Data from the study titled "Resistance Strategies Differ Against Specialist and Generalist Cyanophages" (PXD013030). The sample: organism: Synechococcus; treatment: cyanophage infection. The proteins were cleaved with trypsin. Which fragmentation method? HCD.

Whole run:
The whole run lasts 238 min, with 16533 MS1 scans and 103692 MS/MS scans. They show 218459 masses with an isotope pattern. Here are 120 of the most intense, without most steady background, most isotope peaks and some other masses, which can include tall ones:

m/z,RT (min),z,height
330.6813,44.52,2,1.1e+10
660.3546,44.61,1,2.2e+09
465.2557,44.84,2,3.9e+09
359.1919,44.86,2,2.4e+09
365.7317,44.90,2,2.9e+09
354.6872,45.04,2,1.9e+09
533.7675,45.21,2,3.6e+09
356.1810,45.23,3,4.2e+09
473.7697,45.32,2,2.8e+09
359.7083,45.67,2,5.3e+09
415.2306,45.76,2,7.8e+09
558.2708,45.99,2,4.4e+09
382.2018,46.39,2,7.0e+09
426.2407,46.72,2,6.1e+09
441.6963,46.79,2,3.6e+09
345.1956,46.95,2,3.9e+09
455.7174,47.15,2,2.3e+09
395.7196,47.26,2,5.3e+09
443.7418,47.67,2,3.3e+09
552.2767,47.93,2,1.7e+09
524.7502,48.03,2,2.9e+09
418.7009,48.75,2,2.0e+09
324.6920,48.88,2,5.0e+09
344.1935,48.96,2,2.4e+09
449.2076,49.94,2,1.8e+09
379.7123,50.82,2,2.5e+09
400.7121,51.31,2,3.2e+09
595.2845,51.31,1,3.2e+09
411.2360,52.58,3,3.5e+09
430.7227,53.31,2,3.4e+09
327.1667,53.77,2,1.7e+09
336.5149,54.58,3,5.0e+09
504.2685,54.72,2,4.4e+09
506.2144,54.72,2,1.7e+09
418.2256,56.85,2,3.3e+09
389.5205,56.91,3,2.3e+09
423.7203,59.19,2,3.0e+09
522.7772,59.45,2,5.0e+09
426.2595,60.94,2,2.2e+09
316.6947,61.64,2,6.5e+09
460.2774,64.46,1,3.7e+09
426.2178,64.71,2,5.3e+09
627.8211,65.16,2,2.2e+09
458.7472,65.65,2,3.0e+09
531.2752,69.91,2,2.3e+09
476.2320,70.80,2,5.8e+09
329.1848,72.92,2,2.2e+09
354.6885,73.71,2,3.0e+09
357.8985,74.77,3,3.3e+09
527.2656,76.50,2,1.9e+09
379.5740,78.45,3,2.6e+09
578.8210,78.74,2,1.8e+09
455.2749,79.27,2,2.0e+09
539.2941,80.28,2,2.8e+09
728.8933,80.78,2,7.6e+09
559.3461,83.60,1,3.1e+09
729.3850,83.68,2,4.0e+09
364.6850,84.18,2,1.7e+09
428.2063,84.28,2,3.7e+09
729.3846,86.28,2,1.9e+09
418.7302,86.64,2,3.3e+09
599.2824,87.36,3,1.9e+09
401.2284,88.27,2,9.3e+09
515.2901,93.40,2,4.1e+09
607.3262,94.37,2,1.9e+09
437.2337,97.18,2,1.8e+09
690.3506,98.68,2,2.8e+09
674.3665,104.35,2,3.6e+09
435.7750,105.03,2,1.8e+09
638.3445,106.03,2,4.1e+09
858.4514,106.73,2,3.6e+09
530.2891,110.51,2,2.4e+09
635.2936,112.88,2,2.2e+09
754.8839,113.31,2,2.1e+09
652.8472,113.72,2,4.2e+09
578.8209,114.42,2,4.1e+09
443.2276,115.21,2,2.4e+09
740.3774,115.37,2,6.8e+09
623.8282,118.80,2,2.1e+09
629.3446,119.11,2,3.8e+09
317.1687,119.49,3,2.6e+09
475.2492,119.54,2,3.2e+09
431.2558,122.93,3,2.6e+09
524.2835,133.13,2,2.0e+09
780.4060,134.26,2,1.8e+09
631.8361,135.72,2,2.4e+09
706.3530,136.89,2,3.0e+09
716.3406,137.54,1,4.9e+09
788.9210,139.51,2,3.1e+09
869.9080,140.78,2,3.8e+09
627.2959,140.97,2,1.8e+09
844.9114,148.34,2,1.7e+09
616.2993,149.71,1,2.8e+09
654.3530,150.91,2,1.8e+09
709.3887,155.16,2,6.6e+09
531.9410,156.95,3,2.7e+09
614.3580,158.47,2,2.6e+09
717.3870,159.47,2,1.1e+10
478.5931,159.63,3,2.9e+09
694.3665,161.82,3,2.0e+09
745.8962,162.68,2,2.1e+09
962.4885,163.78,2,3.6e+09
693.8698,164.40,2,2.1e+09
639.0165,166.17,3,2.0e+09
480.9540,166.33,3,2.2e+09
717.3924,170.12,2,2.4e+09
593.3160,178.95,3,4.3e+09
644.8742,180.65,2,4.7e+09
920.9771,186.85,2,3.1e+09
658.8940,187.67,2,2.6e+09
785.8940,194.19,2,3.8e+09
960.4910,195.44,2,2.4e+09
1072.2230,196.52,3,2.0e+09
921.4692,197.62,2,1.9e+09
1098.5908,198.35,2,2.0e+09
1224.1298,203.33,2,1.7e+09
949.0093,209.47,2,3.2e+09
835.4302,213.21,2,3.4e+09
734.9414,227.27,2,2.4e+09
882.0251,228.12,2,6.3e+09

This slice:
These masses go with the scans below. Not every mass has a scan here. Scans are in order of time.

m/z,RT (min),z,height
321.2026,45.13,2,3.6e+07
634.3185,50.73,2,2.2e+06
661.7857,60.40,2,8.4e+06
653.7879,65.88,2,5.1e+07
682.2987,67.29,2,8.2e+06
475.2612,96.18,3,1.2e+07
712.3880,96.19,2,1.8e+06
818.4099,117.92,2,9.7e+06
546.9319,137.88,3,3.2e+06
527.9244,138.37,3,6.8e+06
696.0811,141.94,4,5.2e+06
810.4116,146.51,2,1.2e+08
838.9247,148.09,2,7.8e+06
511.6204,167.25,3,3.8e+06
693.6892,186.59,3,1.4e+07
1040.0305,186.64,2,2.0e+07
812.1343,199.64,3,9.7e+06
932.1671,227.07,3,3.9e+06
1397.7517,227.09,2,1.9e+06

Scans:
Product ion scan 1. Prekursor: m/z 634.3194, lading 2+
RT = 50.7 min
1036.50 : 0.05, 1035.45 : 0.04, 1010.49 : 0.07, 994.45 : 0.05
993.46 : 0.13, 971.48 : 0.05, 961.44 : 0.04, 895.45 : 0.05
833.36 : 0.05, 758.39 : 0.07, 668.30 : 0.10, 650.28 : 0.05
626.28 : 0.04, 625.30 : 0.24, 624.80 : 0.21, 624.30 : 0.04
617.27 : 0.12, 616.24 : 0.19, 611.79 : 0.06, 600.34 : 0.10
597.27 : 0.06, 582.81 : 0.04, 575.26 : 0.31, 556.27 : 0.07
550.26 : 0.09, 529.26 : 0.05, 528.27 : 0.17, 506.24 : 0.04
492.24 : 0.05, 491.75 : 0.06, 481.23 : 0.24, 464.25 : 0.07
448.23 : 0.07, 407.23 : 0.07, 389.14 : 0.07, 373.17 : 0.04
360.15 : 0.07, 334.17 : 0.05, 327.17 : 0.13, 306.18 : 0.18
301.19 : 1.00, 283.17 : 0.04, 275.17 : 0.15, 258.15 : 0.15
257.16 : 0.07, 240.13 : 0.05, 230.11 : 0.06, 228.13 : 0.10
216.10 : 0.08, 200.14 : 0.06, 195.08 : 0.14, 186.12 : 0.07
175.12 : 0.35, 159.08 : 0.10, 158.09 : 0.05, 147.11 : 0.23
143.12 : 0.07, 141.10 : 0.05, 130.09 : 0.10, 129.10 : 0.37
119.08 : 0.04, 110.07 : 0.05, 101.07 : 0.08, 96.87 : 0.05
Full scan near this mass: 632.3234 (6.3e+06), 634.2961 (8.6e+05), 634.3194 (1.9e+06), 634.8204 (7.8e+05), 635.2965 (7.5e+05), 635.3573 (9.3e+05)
Explained peaks: y1 +K at 147.11 | y2 +Q at 275.17 | y5 +PLD at 600.34 | y7 +SA at 758.39 | y8 +H at 895.45 | y8++ at 448.23 | y9 +D at 1010.49 | y10++ +T at 556.27 | b2 +[Carbamidomethyl]-VT at 258.15 | b3 +D at 373.17 | b5 +HS at 597.27 | b6 +A at 668.30 | b9 +PLD at 993.46 | y1-NH3 at 130.09 | y2-H2O at 257.16 | b2-H2O at 240.13 | b6-H2O at 650.28 | a1 at 129.10 | prec-H2O++ at 625.30 | imm Q at 101.07 | imm H at 110.07
Sequence: [Carbamidomethyl]-VTDHSAPLDQK
How sure: 0.80
Also possible: something else, 0.20

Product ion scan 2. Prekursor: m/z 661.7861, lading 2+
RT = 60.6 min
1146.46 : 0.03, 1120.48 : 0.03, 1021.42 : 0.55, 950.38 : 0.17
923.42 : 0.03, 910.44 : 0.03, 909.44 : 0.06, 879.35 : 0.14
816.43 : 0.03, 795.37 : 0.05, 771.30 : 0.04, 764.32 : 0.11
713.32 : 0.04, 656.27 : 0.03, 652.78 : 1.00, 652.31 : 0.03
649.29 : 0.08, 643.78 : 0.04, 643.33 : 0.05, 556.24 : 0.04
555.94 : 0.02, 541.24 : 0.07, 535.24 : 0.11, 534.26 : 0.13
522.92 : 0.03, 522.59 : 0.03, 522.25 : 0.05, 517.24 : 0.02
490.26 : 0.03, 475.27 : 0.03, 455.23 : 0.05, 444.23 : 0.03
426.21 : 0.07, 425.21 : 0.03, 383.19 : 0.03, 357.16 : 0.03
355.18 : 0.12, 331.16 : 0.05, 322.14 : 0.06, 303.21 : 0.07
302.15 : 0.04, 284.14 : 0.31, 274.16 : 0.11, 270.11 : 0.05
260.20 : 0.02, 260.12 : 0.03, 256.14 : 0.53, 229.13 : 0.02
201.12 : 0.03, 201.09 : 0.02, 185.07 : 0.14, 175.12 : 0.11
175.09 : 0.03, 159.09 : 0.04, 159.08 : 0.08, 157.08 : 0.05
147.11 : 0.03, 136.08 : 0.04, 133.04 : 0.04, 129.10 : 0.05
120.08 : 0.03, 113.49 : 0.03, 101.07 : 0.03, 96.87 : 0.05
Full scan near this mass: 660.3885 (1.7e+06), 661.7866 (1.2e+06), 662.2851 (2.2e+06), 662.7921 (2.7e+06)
Explained peaks: y1 +R at 175.12 | y5 at 534.26 | y6 +D at 649.29 | y7 +D at 764.32 | y8 +D at 879.35 | y9 +A at 950.38 | y10 +A at 1021.42 | y11 +V at 1120.48 | b2 +W[Oxidation]V at 302.15 | b4 +AA at 444.23 | y2-NH3 at 229.13 | y5-NH3 at 517.24 | b2-H2O at 284.14 | b3-H2O at 355.18 | b4-H2O at 426.21 | b5-H2O at 541.24 | b6-H2O at 656.27 | b7-H2O at 771.30 | a1 at 175.09 | a2 at 274.16 | prec-H2O++ at 652.78 | imm W at 159.09
Sequence: W[Oxidation]VAADDDSSNAR
How sure: 0.90

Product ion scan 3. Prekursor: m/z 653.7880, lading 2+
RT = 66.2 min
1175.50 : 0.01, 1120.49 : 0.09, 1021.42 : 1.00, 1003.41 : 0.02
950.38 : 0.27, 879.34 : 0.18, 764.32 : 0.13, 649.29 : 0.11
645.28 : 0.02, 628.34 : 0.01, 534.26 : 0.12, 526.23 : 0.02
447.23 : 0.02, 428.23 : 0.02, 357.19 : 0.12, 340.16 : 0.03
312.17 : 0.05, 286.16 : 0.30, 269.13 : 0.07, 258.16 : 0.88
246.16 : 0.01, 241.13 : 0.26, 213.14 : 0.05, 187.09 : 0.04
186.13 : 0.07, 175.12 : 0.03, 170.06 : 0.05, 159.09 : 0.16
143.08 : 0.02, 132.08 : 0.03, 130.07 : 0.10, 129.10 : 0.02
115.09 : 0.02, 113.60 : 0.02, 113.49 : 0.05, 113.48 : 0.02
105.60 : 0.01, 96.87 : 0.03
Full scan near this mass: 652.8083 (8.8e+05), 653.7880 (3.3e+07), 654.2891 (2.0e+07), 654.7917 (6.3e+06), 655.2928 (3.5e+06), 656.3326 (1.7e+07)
Compared with scan 2, this peptide measures about 16.00 Da lighter. Recurring here: that scan's y1, y5, y6, y7, y8, y9, y10 and y11. Moved by the same mass: scan 2's b2 to 286.16, b4 to 428.23.
Explained peaks: y1 +R at 175.12 | y2 +A at 246.16 | y4 +SN at 447.23 | y5 +S at 534.26 | y6 +D at 649.29 | y7 +D at 764.32 | y8 +D at 879.34 | y9 +A at 950.38 | y10 +A at 1021.42 | y11 +V at 1120.49 | b2 +WV at 286.16 | b3 +A at 357.19 | b4 +A at 428.23 | y10-H2O at 1003.41 | a2 at 258.16 | prec-NH3++ at 645.28 | internal AA-CO at 115.09 | internal AA at 143.08 | imm W at 159.09
Sequence: WVAADDDSSNAR
How sure: 0.99

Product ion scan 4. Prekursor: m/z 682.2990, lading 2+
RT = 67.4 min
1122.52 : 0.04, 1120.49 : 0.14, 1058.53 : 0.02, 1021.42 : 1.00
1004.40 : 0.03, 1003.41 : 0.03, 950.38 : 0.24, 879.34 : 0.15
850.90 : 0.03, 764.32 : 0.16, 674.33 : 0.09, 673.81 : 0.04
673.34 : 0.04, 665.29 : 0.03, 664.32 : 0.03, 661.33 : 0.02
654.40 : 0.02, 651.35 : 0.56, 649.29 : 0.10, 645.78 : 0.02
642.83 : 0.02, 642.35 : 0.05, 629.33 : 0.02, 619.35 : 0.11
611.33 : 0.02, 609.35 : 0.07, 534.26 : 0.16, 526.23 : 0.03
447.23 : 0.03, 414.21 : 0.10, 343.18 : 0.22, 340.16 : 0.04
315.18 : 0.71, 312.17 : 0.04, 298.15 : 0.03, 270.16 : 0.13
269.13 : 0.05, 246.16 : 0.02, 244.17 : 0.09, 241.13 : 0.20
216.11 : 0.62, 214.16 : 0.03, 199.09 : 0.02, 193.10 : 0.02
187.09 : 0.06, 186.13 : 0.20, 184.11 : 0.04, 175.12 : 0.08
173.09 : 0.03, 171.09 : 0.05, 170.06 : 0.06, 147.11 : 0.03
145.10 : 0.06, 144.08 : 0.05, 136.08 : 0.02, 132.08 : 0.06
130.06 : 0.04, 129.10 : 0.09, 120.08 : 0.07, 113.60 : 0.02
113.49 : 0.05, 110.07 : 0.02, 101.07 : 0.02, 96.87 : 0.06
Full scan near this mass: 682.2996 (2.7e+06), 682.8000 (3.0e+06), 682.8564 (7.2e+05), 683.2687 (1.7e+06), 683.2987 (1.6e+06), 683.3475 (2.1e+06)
Compared with scan 3, this peptide measures about 57.02 Da heavier. Shared peaks include that scan's y4, y5, y6, y7, y8, y9, y10 and y11. Moved by the same mass: that scan's b2 to 343.18, b3 to 414.21.
Explained peaks: y1 +R at 175.12 | y2 +A at 246.16 | y4 +SN at 447.23 | y5 +S at 534.26 | y6 +D at 649.29 | y7 +D at 764.32 | y8 +D at 879.34 | y9 +A at 950.38 | y10 +A at 1021.42 | y11 +V at 1120.49 | b2 +[Carbamidomethyl]-WV at 343.18 | b3 +A at 414.21 | b9 at 1004.40 | y10-H2O at 1003.41 | a1 at 216.11 | a2 at 315.18
Sequence: [Carbamidomethyl]-WVAADDDSSNAR
How sure: 0.85
Also possible: something else, 0.15

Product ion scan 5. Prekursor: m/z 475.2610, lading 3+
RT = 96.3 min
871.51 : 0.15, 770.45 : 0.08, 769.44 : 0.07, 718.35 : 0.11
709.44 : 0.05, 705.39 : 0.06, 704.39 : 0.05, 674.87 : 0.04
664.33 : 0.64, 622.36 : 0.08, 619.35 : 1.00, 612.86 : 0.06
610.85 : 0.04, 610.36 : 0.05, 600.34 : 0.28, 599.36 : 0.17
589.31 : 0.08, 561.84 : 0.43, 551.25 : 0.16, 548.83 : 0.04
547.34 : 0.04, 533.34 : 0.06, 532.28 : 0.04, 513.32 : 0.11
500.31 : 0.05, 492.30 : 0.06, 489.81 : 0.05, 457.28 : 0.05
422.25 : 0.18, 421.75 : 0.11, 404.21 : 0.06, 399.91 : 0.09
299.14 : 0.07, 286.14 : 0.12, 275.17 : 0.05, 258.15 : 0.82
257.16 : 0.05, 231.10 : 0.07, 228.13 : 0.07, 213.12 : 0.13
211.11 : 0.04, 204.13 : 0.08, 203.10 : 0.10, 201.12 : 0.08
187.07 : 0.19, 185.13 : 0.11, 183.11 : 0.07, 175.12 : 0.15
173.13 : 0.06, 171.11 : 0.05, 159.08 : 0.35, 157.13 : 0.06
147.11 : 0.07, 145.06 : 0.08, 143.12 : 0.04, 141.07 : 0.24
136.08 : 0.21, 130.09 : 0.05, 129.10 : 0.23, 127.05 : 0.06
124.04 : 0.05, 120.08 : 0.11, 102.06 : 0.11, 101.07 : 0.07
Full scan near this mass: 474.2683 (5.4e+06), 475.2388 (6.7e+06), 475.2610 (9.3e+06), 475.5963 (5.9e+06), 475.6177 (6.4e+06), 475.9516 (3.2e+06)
Explained peaks: y1 +R at 175.12 | y4 +PQL at 513.32 | y4++ at 257.16 | y6 +PV at 709.44 | y8++ +IR at 489.81 | y9++ +S at 533.34 | y10++ +G at 561.84 | y11++ +D at 619.35 | b2 +GE at 187.07 | y11-NH3++ at 610.85 | y12-H2O++ at 674.87 | a2 at 159.08 | internal GSI at 258.15 | imm Q at 101.07 | imm E at 102.06
Sequence: GEDGSIRPVPQLR
How sure: 0.99

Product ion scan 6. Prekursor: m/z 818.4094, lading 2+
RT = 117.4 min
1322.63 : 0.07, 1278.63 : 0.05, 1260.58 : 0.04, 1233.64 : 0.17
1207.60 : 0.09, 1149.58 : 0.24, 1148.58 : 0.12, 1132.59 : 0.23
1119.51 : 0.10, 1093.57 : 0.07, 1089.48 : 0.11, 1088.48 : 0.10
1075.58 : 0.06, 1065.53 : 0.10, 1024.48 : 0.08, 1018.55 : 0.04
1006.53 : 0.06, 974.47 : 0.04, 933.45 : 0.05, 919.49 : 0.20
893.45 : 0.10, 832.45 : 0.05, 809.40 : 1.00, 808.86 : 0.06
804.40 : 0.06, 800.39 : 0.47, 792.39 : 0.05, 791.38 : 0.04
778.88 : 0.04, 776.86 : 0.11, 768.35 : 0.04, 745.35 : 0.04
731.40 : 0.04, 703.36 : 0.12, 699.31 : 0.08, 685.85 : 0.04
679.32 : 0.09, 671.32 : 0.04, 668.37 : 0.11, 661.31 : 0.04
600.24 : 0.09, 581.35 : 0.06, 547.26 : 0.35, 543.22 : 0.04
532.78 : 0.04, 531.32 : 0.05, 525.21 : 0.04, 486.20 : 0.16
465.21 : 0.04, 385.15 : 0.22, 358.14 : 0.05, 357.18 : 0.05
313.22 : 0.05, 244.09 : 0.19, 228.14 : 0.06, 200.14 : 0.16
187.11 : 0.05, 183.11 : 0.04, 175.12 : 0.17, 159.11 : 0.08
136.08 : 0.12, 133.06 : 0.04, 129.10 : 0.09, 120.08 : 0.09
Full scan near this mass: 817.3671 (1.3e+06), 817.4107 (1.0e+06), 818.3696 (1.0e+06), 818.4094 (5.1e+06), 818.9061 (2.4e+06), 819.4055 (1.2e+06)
Explained peaks: y1 +R at 175.12 | y5 at 679.32 | y7 +TI at 893.45 | y8 +L at 1006.53 | y9 +S at 1093.57 | y10 +N at 1207.60 | b2 +SV at 187.11 | y4-H2O at 547.26 | y5-H2O at 661.31 | a2 at 159.11 | prec-H2O++ at 809.40
Sequence: SVGNANSLTINW[Oxidation]TSR
How sure: 0.70
Also possible: something else, 0.30

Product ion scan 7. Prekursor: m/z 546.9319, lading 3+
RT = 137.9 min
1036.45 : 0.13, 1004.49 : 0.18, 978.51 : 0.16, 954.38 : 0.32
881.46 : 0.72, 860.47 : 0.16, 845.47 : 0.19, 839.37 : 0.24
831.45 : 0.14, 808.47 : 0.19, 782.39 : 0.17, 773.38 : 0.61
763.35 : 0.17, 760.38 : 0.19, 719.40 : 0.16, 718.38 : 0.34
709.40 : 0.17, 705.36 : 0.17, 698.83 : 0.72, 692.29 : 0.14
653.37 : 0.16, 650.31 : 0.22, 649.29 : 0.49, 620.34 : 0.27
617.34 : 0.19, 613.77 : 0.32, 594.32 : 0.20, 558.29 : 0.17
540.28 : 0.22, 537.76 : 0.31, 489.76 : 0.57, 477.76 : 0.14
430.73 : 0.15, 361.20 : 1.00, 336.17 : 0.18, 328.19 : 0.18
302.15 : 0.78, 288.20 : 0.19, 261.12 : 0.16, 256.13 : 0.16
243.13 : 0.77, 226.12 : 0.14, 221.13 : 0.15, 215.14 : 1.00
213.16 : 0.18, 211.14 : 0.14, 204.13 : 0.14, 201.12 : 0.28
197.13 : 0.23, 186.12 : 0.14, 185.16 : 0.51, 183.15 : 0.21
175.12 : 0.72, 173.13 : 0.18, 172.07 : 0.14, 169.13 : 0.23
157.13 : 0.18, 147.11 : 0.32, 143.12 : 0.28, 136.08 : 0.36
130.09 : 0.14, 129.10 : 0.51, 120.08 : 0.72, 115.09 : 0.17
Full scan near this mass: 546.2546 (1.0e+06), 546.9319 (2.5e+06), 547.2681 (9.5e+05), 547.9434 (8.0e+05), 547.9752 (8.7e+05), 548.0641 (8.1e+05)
Explained peaks: y1 +R at 175.12 | y2 +W at 361.20 | y5 +TDD at 692.29 | y6 +F at 839.37 | y9++ +SK[Carbamidomethyl]D at 613.77 | y10++ +A at 649.29 | y11++ +V at 698.83 | y12++ +E at 763.35 | b2 +LE at 243.13 | a2 at 215.14 | imm F at 120.08
Sequence: LEVASK[Carbamidomethyl]DFTDDWR
How sure: 0.70
Also possible: something else, 0.30

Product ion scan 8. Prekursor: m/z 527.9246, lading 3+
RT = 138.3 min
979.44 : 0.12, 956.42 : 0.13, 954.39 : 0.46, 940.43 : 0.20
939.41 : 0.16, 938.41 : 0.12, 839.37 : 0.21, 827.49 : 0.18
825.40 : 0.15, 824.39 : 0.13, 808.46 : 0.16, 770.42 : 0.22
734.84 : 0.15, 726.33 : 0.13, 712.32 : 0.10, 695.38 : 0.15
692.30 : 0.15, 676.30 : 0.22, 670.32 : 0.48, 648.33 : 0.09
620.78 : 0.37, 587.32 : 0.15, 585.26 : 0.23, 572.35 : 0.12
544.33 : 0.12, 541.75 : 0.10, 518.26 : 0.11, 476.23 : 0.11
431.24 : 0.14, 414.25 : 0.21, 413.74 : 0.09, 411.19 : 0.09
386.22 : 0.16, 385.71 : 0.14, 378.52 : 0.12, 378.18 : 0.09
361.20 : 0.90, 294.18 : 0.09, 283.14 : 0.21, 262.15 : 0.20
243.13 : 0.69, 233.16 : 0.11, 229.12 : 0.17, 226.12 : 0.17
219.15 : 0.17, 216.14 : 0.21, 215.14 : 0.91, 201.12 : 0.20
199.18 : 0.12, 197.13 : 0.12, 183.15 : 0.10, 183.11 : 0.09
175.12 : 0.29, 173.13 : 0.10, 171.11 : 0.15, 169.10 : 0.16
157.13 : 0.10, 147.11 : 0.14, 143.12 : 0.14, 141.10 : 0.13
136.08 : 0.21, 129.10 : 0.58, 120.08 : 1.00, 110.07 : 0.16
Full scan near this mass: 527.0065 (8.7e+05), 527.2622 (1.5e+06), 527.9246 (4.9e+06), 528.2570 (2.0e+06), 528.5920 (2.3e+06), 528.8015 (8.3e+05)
Explained peaks: y1 +R at 175.12 | y2 +W at 361.20 | y3 +D at 476.23 | y5 +TD at 692.30 | y6 +F at 839.37 | y7 +D at 954.39 | y8++ +K at 541.75 | y9++ +S at 585.26 | y10++ +A at 620.78 | y11++ +V at 670.32 | y12++ +E at 734.84 | b2 +LE at 243.13 | y6-H2O++ at 411.19 | y12-NH3++ at 726.33 | a2 at 215.14 | internal VA-CO at 143.12 | internal VA at 171.11 | internal EV-CO at 201.12 | internal SK at 216.14 | internal EV at 229.12 | imm F at 120.08
Sequence: LEVASKDFTDDWR
How sure: 0.99

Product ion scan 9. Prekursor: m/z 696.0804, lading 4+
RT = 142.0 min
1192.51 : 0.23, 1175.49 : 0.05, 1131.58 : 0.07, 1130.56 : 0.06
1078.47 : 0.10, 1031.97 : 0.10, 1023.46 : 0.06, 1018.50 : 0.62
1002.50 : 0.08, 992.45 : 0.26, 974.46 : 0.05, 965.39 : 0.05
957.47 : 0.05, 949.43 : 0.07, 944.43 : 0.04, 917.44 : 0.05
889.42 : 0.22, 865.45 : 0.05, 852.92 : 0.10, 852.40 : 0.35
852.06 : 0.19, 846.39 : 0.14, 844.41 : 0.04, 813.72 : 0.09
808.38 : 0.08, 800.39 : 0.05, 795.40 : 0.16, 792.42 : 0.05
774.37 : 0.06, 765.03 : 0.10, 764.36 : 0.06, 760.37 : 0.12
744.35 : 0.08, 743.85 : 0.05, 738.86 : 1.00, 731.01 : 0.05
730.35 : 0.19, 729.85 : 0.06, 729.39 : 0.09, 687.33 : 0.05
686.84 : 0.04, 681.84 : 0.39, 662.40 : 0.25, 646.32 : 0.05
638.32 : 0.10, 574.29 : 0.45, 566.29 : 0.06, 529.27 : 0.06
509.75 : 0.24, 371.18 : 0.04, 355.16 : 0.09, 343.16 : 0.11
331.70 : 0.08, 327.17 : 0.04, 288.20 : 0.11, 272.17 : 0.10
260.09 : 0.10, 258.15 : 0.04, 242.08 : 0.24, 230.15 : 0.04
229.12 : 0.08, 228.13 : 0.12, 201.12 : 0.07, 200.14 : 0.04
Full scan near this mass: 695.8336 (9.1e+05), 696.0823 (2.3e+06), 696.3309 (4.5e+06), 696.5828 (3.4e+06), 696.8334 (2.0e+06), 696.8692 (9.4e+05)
Explained peaks: y8++ at 574.29 | y9++ +Q at 638.32 | y10++ +S at 681.84 | y11++ +N at 738.86 | y12++ +I at 795.40 | y15++ +DEN at 974.46 | y16++ +D at 1031.97 | y19+++ +FTK at 813.72 | y20+++ +D at 852.06 | b3 +GGL at 228.13 | b4 +D at 343.16 | b9 at 949.43 | b10 +E at 1078.47 | b11 +N at 1192.51 | y11-H2O++ at 729.85 | y11-NH3++ at 730.35 | y16-NH3++ at 1023.46 | b11-NH3 at 1175.49 | a3 at 200.14 | internal LD-CO at 201.12 | internal LD at 229.12 | internal TK at 230.15 | y20+++ 13C at 852.40
Sequence: GGLDFTKDDENINSQPFQRW[Oxidation]QNR
How sure: 0.60
Also possible: GGLDFTKDDENINSQP[Oxidation]FQRWQNR, 0.05; something else, 0.35
The doubt is over which residue is modified.

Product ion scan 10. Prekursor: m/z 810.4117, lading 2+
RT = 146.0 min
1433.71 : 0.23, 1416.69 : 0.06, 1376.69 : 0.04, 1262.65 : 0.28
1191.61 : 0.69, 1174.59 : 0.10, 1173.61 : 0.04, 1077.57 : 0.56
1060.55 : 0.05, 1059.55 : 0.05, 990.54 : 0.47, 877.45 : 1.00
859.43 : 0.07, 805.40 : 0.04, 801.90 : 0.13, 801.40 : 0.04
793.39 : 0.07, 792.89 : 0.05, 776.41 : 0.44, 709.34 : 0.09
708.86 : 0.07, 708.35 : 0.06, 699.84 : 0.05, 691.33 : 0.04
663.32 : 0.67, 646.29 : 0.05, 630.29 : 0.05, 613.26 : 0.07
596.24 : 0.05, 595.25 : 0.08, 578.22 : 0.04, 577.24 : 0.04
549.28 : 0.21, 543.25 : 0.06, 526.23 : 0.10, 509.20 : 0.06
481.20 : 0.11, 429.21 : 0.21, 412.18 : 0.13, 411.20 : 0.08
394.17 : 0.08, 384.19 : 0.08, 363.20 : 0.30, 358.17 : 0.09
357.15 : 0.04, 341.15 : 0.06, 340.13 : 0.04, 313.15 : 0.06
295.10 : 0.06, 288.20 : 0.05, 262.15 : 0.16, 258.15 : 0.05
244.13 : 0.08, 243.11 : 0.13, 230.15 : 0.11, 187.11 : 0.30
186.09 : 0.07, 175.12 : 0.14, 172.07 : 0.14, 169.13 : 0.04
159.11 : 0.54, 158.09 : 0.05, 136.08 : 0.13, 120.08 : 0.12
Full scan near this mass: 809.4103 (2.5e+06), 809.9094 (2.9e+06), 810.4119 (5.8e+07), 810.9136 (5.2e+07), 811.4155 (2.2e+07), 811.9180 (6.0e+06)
Explained peaks: y1 +R at 175.12 | y2 +S at 262.15 | y3 +T at 363.20 | y4 +W at 549.28 | y5 +N at 663.32 | y6 +I at 776.41 | y7 +T at 877.45 | y8 +L at 990.54 | y9 +S at 1077.57 | y10 +N at 1191.61 | y11 +A at 1262.65 | y12 +N at 1376.69 | y13 +G at 1433.71 | b2 +SV at 187.11 | b3 +G at 244.13 | b4 +N at 358.17 | b5 +A at 429.21 | b6 +N at 543.25 | b7 +S at 630.29 | y1-NH3 at 158.09 | y5-NH3 at 646.29 | y9-H2O at 1059.55 | y9-NH3 at 1060.55 | y10-H2O at 1173.61 | y10-NH3 at 1174.59 | y13-NH3 at 1416.69 | b4-NH3 at 341.15 | b5-H2O at 411.20 | b5-NH3 at 412.18 | b6-NH3 at 526.23 | b7-NH3 at 613.26 | a2 at 159.11 | prec-H2O++ at 801.40 | prec-NH3++ at 801.90 | internal GN at 172.07 | internal NA at 186.09 | internal GNA at 243.11 | internal GNAN at 357.15
Sequence: SVGNANSLTINWTSR
How sure: 0.99

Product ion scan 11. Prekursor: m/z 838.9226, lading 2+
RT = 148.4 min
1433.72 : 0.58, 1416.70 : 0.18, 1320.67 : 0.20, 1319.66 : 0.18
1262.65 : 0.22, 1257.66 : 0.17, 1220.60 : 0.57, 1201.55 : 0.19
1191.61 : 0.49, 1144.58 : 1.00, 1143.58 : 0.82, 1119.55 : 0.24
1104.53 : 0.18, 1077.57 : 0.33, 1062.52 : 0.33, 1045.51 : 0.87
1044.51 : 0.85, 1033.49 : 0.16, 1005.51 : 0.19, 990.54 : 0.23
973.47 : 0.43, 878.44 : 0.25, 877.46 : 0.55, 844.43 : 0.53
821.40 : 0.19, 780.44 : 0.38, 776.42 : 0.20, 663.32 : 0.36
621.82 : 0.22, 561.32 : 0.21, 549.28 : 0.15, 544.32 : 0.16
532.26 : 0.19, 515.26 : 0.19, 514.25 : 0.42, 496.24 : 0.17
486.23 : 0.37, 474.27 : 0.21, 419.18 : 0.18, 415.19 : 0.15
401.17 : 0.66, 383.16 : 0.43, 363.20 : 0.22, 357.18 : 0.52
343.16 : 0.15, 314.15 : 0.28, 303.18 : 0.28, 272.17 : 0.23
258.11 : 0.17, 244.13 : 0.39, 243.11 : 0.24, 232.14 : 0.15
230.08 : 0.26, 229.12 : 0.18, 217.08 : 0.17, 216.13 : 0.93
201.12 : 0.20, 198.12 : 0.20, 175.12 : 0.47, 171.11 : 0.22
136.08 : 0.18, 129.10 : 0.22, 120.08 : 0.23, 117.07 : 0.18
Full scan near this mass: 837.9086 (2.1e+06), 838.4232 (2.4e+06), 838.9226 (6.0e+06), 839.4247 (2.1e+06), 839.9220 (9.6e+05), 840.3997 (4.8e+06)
Relative to scan 10, this peptide measures about 57.02 Da heavier. The peaks in common include scan 10's y4, y5, y7, y8, y9, y10, y11 and y13. Shifted by that mass: that scan's b2 to 244.13, b4 to 415.19, b5 to 486.23.
Explained peaks: y1 +R at 175.12 | y3 +TS at 363.20 | y4 +W at 549.28 | y5 +N at 663.32 | y7 +TI at 877.46 | y8 +L at 990.54 | y9 +S at 1077.57 | y10 +N at 1191.61 | y11 +A at 1262.65 | y13 +GN at 1433.72 | b2 +[Carbamidomethyl]-SV at 244.13 | b4 +GN at 415.19 | b5 +A at 486.23 | y13-NH3 at 1416.70 | a1 at 117.07 | a2 at 216.13 | internal GNA at 243.11 | internal TINW at 515.26
Sequence: [Carbamidomethyl]-SVGNANSLTINWTSR
How sure: 0.65
Also possible: something else, 0.35

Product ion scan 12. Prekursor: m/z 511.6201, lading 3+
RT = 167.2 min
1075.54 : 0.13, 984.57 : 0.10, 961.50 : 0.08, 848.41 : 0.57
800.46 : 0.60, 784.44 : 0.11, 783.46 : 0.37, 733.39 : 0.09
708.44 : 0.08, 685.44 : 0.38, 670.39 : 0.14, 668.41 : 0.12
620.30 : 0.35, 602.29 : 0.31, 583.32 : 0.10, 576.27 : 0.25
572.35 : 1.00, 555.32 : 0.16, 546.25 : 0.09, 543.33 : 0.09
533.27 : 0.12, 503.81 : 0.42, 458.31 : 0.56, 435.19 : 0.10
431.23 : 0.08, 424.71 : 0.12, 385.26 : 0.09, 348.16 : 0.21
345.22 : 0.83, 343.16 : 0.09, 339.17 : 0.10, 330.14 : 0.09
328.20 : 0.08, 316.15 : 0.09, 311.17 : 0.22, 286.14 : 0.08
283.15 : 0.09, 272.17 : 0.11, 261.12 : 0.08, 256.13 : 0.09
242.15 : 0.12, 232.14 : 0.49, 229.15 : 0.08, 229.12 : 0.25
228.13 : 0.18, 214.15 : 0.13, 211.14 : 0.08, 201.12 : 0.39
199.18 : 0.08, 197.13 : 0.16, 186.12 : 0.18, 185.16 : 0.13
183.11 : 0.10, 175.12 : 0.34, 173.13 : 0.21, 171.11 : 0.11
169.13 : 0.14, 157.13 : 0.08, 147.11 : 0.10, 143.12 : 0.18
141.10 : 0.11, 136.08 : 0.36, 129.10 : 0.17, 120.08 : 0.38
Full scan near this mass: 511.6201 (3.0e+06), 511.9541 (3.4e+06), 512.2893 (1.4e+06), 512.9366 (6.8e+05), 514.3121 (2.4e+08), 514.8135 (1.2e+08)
Explained peaks: y1 +R at 175.12 | y2 +G at 232.14 | y3 +L at 345.22 | y4 +L at 458.31 | y5 +N at 572.35 | y6 +L at 685.44 | y7 +D at 800.46 | b4 at 533.27 | b5 +S at 620.30 | b6 +I at 733.39 | b7 +D at 848.41 | b7++ at 424.71 | b8 +L at 961.50 | b9 +N at 1075.54 | y3-NH3 at 328.20 | y5-NH3 at 555.32 | y6-NH3 at 668.41 | b2-NH3 at 256.13 | b5-H2O at 602.29 | internal LG-CO at 143.12 | internal LG at 171.11 | internal SI-CO at 173.13 | internal SI-H2O at 183.11 | internal SI at 201.12 | internal LN at 228.13 | internal ID at 229.12 | internal PY at 261.12 | internal SID at 316.15 | internal SPY-H2O at 330.14 | internal DLN at 343.16 | internal SPY at 348.16 | internal SPYS at 435.19 | internal PYSID at 576.27 | imm Y at 136.08
Sequence: K[Carbamidomethyl]SPYSIDLNLLGR
How sure: 0.55
Also possible: [Carbamidomethyl]-KSPYSIDLNLLGR, 0.30; something else, 0.15
The doubt is over which residue is modified.

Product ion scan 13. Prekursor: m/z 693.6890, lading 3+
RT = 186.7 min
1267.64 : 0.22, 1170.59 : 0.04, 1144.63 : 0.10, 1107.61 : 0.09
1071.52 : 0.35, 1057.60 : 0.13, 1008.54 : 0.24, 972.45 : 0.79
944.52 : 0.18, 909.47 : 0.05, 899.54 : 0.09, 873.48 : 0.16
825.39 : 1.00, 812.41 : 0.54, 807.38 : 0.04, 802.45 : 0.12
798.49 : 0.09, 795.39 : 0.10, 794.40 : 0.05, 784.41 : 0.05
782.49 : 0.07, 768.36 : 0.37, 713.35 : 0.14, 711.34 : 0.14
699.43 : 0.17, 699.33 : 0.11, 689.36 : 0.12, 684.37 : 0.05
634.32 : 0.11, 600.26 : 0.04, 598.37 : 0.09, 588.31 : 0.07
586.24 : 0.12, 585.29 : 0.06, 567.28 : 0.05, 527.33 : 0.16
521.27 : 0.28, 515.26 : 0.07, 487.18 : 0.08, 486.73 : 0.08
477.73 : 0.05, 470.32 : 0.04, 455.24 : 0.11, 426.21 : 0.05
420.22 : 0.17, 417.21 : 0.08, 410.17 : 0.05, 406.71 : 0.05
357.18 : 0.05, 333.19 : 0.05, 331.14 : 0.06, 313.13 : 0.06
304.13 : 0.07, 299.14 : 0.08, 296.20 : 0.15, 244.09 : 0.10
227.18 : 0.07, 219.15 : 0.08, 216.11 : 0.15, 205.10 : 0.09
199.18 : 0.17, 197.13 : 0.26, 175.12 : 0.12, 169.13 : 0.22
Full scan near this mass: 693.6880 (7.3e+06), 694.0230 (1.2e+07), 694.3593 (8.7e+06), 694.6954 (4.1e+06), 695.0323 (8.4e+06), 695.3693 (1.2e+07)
Explained peaks: y1 +R at 175.12 | y3 +AS at 333.19 | y4 +S at 420.22 | y5 +T at 521.27 | y6 +W[Trp->Kynurenin] at 711.34 | y7 +G at 768.36 | y8 +G at 825.39 | y9 +F at 972.45 | y9++ at 486.73 | y10 +V at 1071.52 | y11 +V at 1170.59 | y12 +P at 1267.64 | y12++ at 634.32 | b2 +LI at 227.18 | b5 +DQD at 585.29 | b6 +Q at 713.35 | b7 +V at 812.41 | b8 +P at 909.47 | b9 +V at 1008.54 | b10 +V at 1107.61 | y8-H2O at 807.38 | y9-H2O++ at 477.73 | b5-H2O at 567.28 | b7-H2O at 794.40 | b7-NH3 at 795.39 | a2 at 199.18 | internal VP-CO at 169.13 | internal VP at 197.13 | internal FG at 205.10 | internal DQ at 244.09 | internal VPV at 296.20 | internal IDQ at 357.18 | internal DQDQ at 487.18
Sequence: LIDQDQVPVVFGGW[Trp->Kynurenin]TSASR
How sure: 0.90

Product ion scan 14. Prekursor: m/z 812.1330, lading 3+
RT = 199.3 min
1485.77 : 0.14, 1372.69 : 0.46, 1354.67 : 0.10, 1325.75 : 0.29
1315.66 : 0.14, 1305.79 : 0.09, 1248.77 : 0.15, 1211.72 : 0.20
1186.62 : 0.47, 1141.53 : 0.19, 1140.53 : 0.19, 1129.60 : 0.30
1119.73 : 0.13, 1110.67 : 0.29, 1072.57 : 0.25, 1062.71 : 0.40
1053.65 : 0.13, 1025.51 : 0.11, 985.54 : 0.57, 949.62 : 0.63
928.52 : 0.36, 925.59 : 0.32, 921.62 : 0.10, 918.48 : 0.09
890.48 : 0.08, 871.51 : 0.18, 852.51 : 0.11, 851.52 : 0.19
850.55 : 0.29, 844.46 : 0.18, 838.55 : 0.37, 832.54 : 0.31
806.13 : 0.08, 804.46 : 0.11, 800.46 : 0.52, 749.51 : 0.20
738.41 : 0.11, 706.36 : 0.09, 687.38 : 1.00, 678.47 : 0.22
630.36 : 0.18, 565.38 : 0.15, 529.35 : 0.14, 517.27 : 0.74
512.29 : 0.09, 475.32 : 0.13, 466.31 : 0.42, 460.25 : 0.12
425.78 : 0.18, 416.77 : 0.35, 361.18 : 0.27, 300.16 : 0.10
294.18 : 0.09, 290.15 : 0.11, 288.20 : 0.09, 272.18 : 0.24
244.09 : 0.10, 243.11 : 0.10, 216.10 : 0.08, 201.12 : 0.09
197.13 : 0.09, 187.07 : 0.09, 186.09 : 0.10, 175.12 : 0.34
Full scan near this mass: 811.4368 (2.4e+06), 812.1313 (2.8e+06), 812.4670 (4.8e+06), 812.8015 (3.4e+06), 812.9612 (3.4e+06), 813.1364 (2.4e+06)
Explained peaks: y1 +R at 175.12 | y2 +D at 290.15 | y3 +A at 361.18 | y4 +V at 460.25 | y5 +G at 517.27 | y6 +I at 630.36 | y7 +G at 687.38 | y8 +L at 800.46 | y9 +A at 871.51 | y10 +G at 928.52 | y11 +G at 985.54 | y12 +S at 1072.57 | y13 +G at 1129.60 | y14 +G at 1186.62 | y15 +E at 1315.66 | y16 +G at 1372.69 | y17 +I at 1485.77 | b4 at 466.31 | b5 +V at 565.38 | b6 +I at 678.47 | b7 +A at 749.51 | b8 +T at 850.55 | b8++ at 425.78 | b9 +V at 949.62 | b9++ at 475.32 | b10 +I at 1062.71 | b11 +G at 1119.73 | b12 +E at 1248.77 | b13 +G at 1305.79 | y16-H2O at 1354.67 | b8-H2O at 832.54 | b8-H2O++ at 416.77 | a9 at 921.62 | prec-H2O+++ at 806.13 | internal GGA at 186.09 | internal GE at 187.07 | internal VP at 197.13 | internal TV at 201.12 | internal GEG at 244.09 | internal IGE at 300.16
Sequence: LRVPVIATVIGEGGSGGALGIGVADR
How sure: 0.99

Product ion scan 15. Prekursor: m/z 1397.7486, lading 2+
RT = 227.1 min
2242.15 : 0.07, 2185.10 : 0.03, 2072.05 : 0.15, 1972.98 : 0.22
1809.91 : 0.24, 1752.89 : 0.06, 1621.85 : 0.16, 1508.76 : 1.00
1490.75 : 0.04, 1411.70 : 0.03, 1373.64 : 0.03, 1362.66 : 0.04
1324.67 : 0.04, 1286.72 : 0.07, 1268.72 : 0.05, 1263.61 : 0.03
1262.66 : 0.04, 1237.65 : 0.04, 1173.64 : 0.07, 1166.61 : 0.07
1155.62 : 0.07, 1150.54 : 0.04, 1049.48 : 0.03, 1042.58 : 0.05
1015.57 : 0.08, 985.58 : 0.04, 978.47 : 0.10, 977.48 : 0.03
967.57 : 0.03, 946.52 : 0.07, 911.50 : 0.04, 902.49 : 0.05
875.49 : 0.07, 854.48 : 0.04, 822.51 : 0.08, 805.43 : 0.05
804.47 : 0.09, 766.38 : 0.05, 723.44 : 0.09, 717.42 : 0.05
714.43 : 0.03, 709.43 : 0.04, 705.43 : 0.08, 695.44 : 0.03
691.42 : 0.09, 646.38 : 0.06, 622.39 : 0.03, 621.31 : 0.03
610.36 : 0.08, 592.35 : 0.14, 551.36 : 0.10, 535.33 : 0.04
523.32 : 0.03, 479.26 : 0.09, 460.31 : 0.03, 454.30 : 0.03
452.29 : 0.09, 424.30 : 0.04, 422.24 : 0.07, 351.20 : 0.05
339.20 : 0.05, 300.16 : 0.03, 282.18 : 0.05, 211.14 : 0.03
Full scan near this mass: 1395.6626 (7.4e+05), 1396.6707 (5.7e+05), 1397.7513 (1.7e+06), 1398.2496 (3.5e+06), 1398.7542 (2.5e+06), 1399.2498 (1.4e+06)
Explained peaks: y4 at 460.31 | y6 +GE at 646.38 | y7 +A at 717.42 | y9 +AS at 875.49 | y10 +A at 946.52 | y12 +GY at 1166.61 | y13 +A at 1237.65 | y14 +S at 1324.67 | y15 +S at 1411.70 | y16 +P at 1508.76 | y17 +I at 1621.85 | y18 +M at 1752.89 | y19 +G at 1809.91 | y20 +Y at 1972.98 | y21 +V at 2072.05 | y23 +GI at 2242.15 | b7 at 610.36 | b8 +I at 723.44 | b9 +V at 822.51 | b10 +Y at 985.58 | b12 +GM at 1173.64 | b13 +I at 1286.72 | y16-H2O at 1490.75 | y20-NH3++ at 978.47 | b4-H2O at 351.20 | b6-H2O at 535.33 | b7-H2O at 592.35 | b8-H2O at 705.43 | b10-H2O at 967.57 | b12-H2O at 1155.62 | b13-H2O at 1268.72 | a8 at 695.44 | internal PI at 211.14 | internal API at 282.18 | internal PIAG at 339.20 | internal PIAGI at 452.29 | internal PIAGIV at 551.36
Sequence: LSAPIAGIVYGMIPSSAGYAASAGETLVK
How sure: 0.90

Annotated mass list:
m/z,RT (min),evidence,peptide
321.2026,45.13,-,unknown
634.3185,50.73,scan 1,[Carbamidomethyl]-VTDHSAPLDQK (uncertain)
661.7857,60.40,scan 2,W[Oxidation]VAADDDSSNAR
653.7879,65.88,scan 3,WVAADDDSSNAR
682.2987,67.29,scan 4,[Carbamidomethyl]-WVAADDDSSNAR
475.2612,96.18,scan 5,GEDGSIRPVPQLR
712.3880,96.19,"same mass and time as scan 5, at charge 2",GEDGSIRPVPQLR
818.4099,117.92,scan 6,SVGNANSLTINW[Oxidation]TSR (uncertain)
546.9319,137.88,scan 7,LEVASK[Carbamidomethyl]DFTDDWR (uncertain)
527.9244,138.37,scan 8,LEVASKDFTDDWR
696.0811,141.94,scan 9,GGLDFTKDDENINSQPFQRW[Oxidation]QNR (uncertain)
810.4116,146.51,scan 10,SVGNANSLTINWTSR
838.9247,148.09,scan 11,[Carbamidomethyl]-SVGNANSLTINWTSR (uncertain)
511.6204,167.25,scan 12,K[Carbamidomethyl]SPYSIDLNLLGR (site uncertain)
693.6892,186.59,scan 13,LIDQDQVPVVFGGW[Trp->Kynurenin]TSASR
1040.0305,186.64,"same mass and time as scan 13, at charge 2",LIDQDQVPVVFGGW[Trp->Kynurenin]TSASR
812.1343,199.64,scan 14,LRVPVIATVIGEGGSGGALGIGVADR
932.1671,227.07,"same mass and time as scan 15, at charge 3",LSAPIAGIVYGMIPSSAGYAASAGETLVK
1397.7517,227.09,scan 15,LSAPIAGIVYGMIPSSAGYAASAGETLVK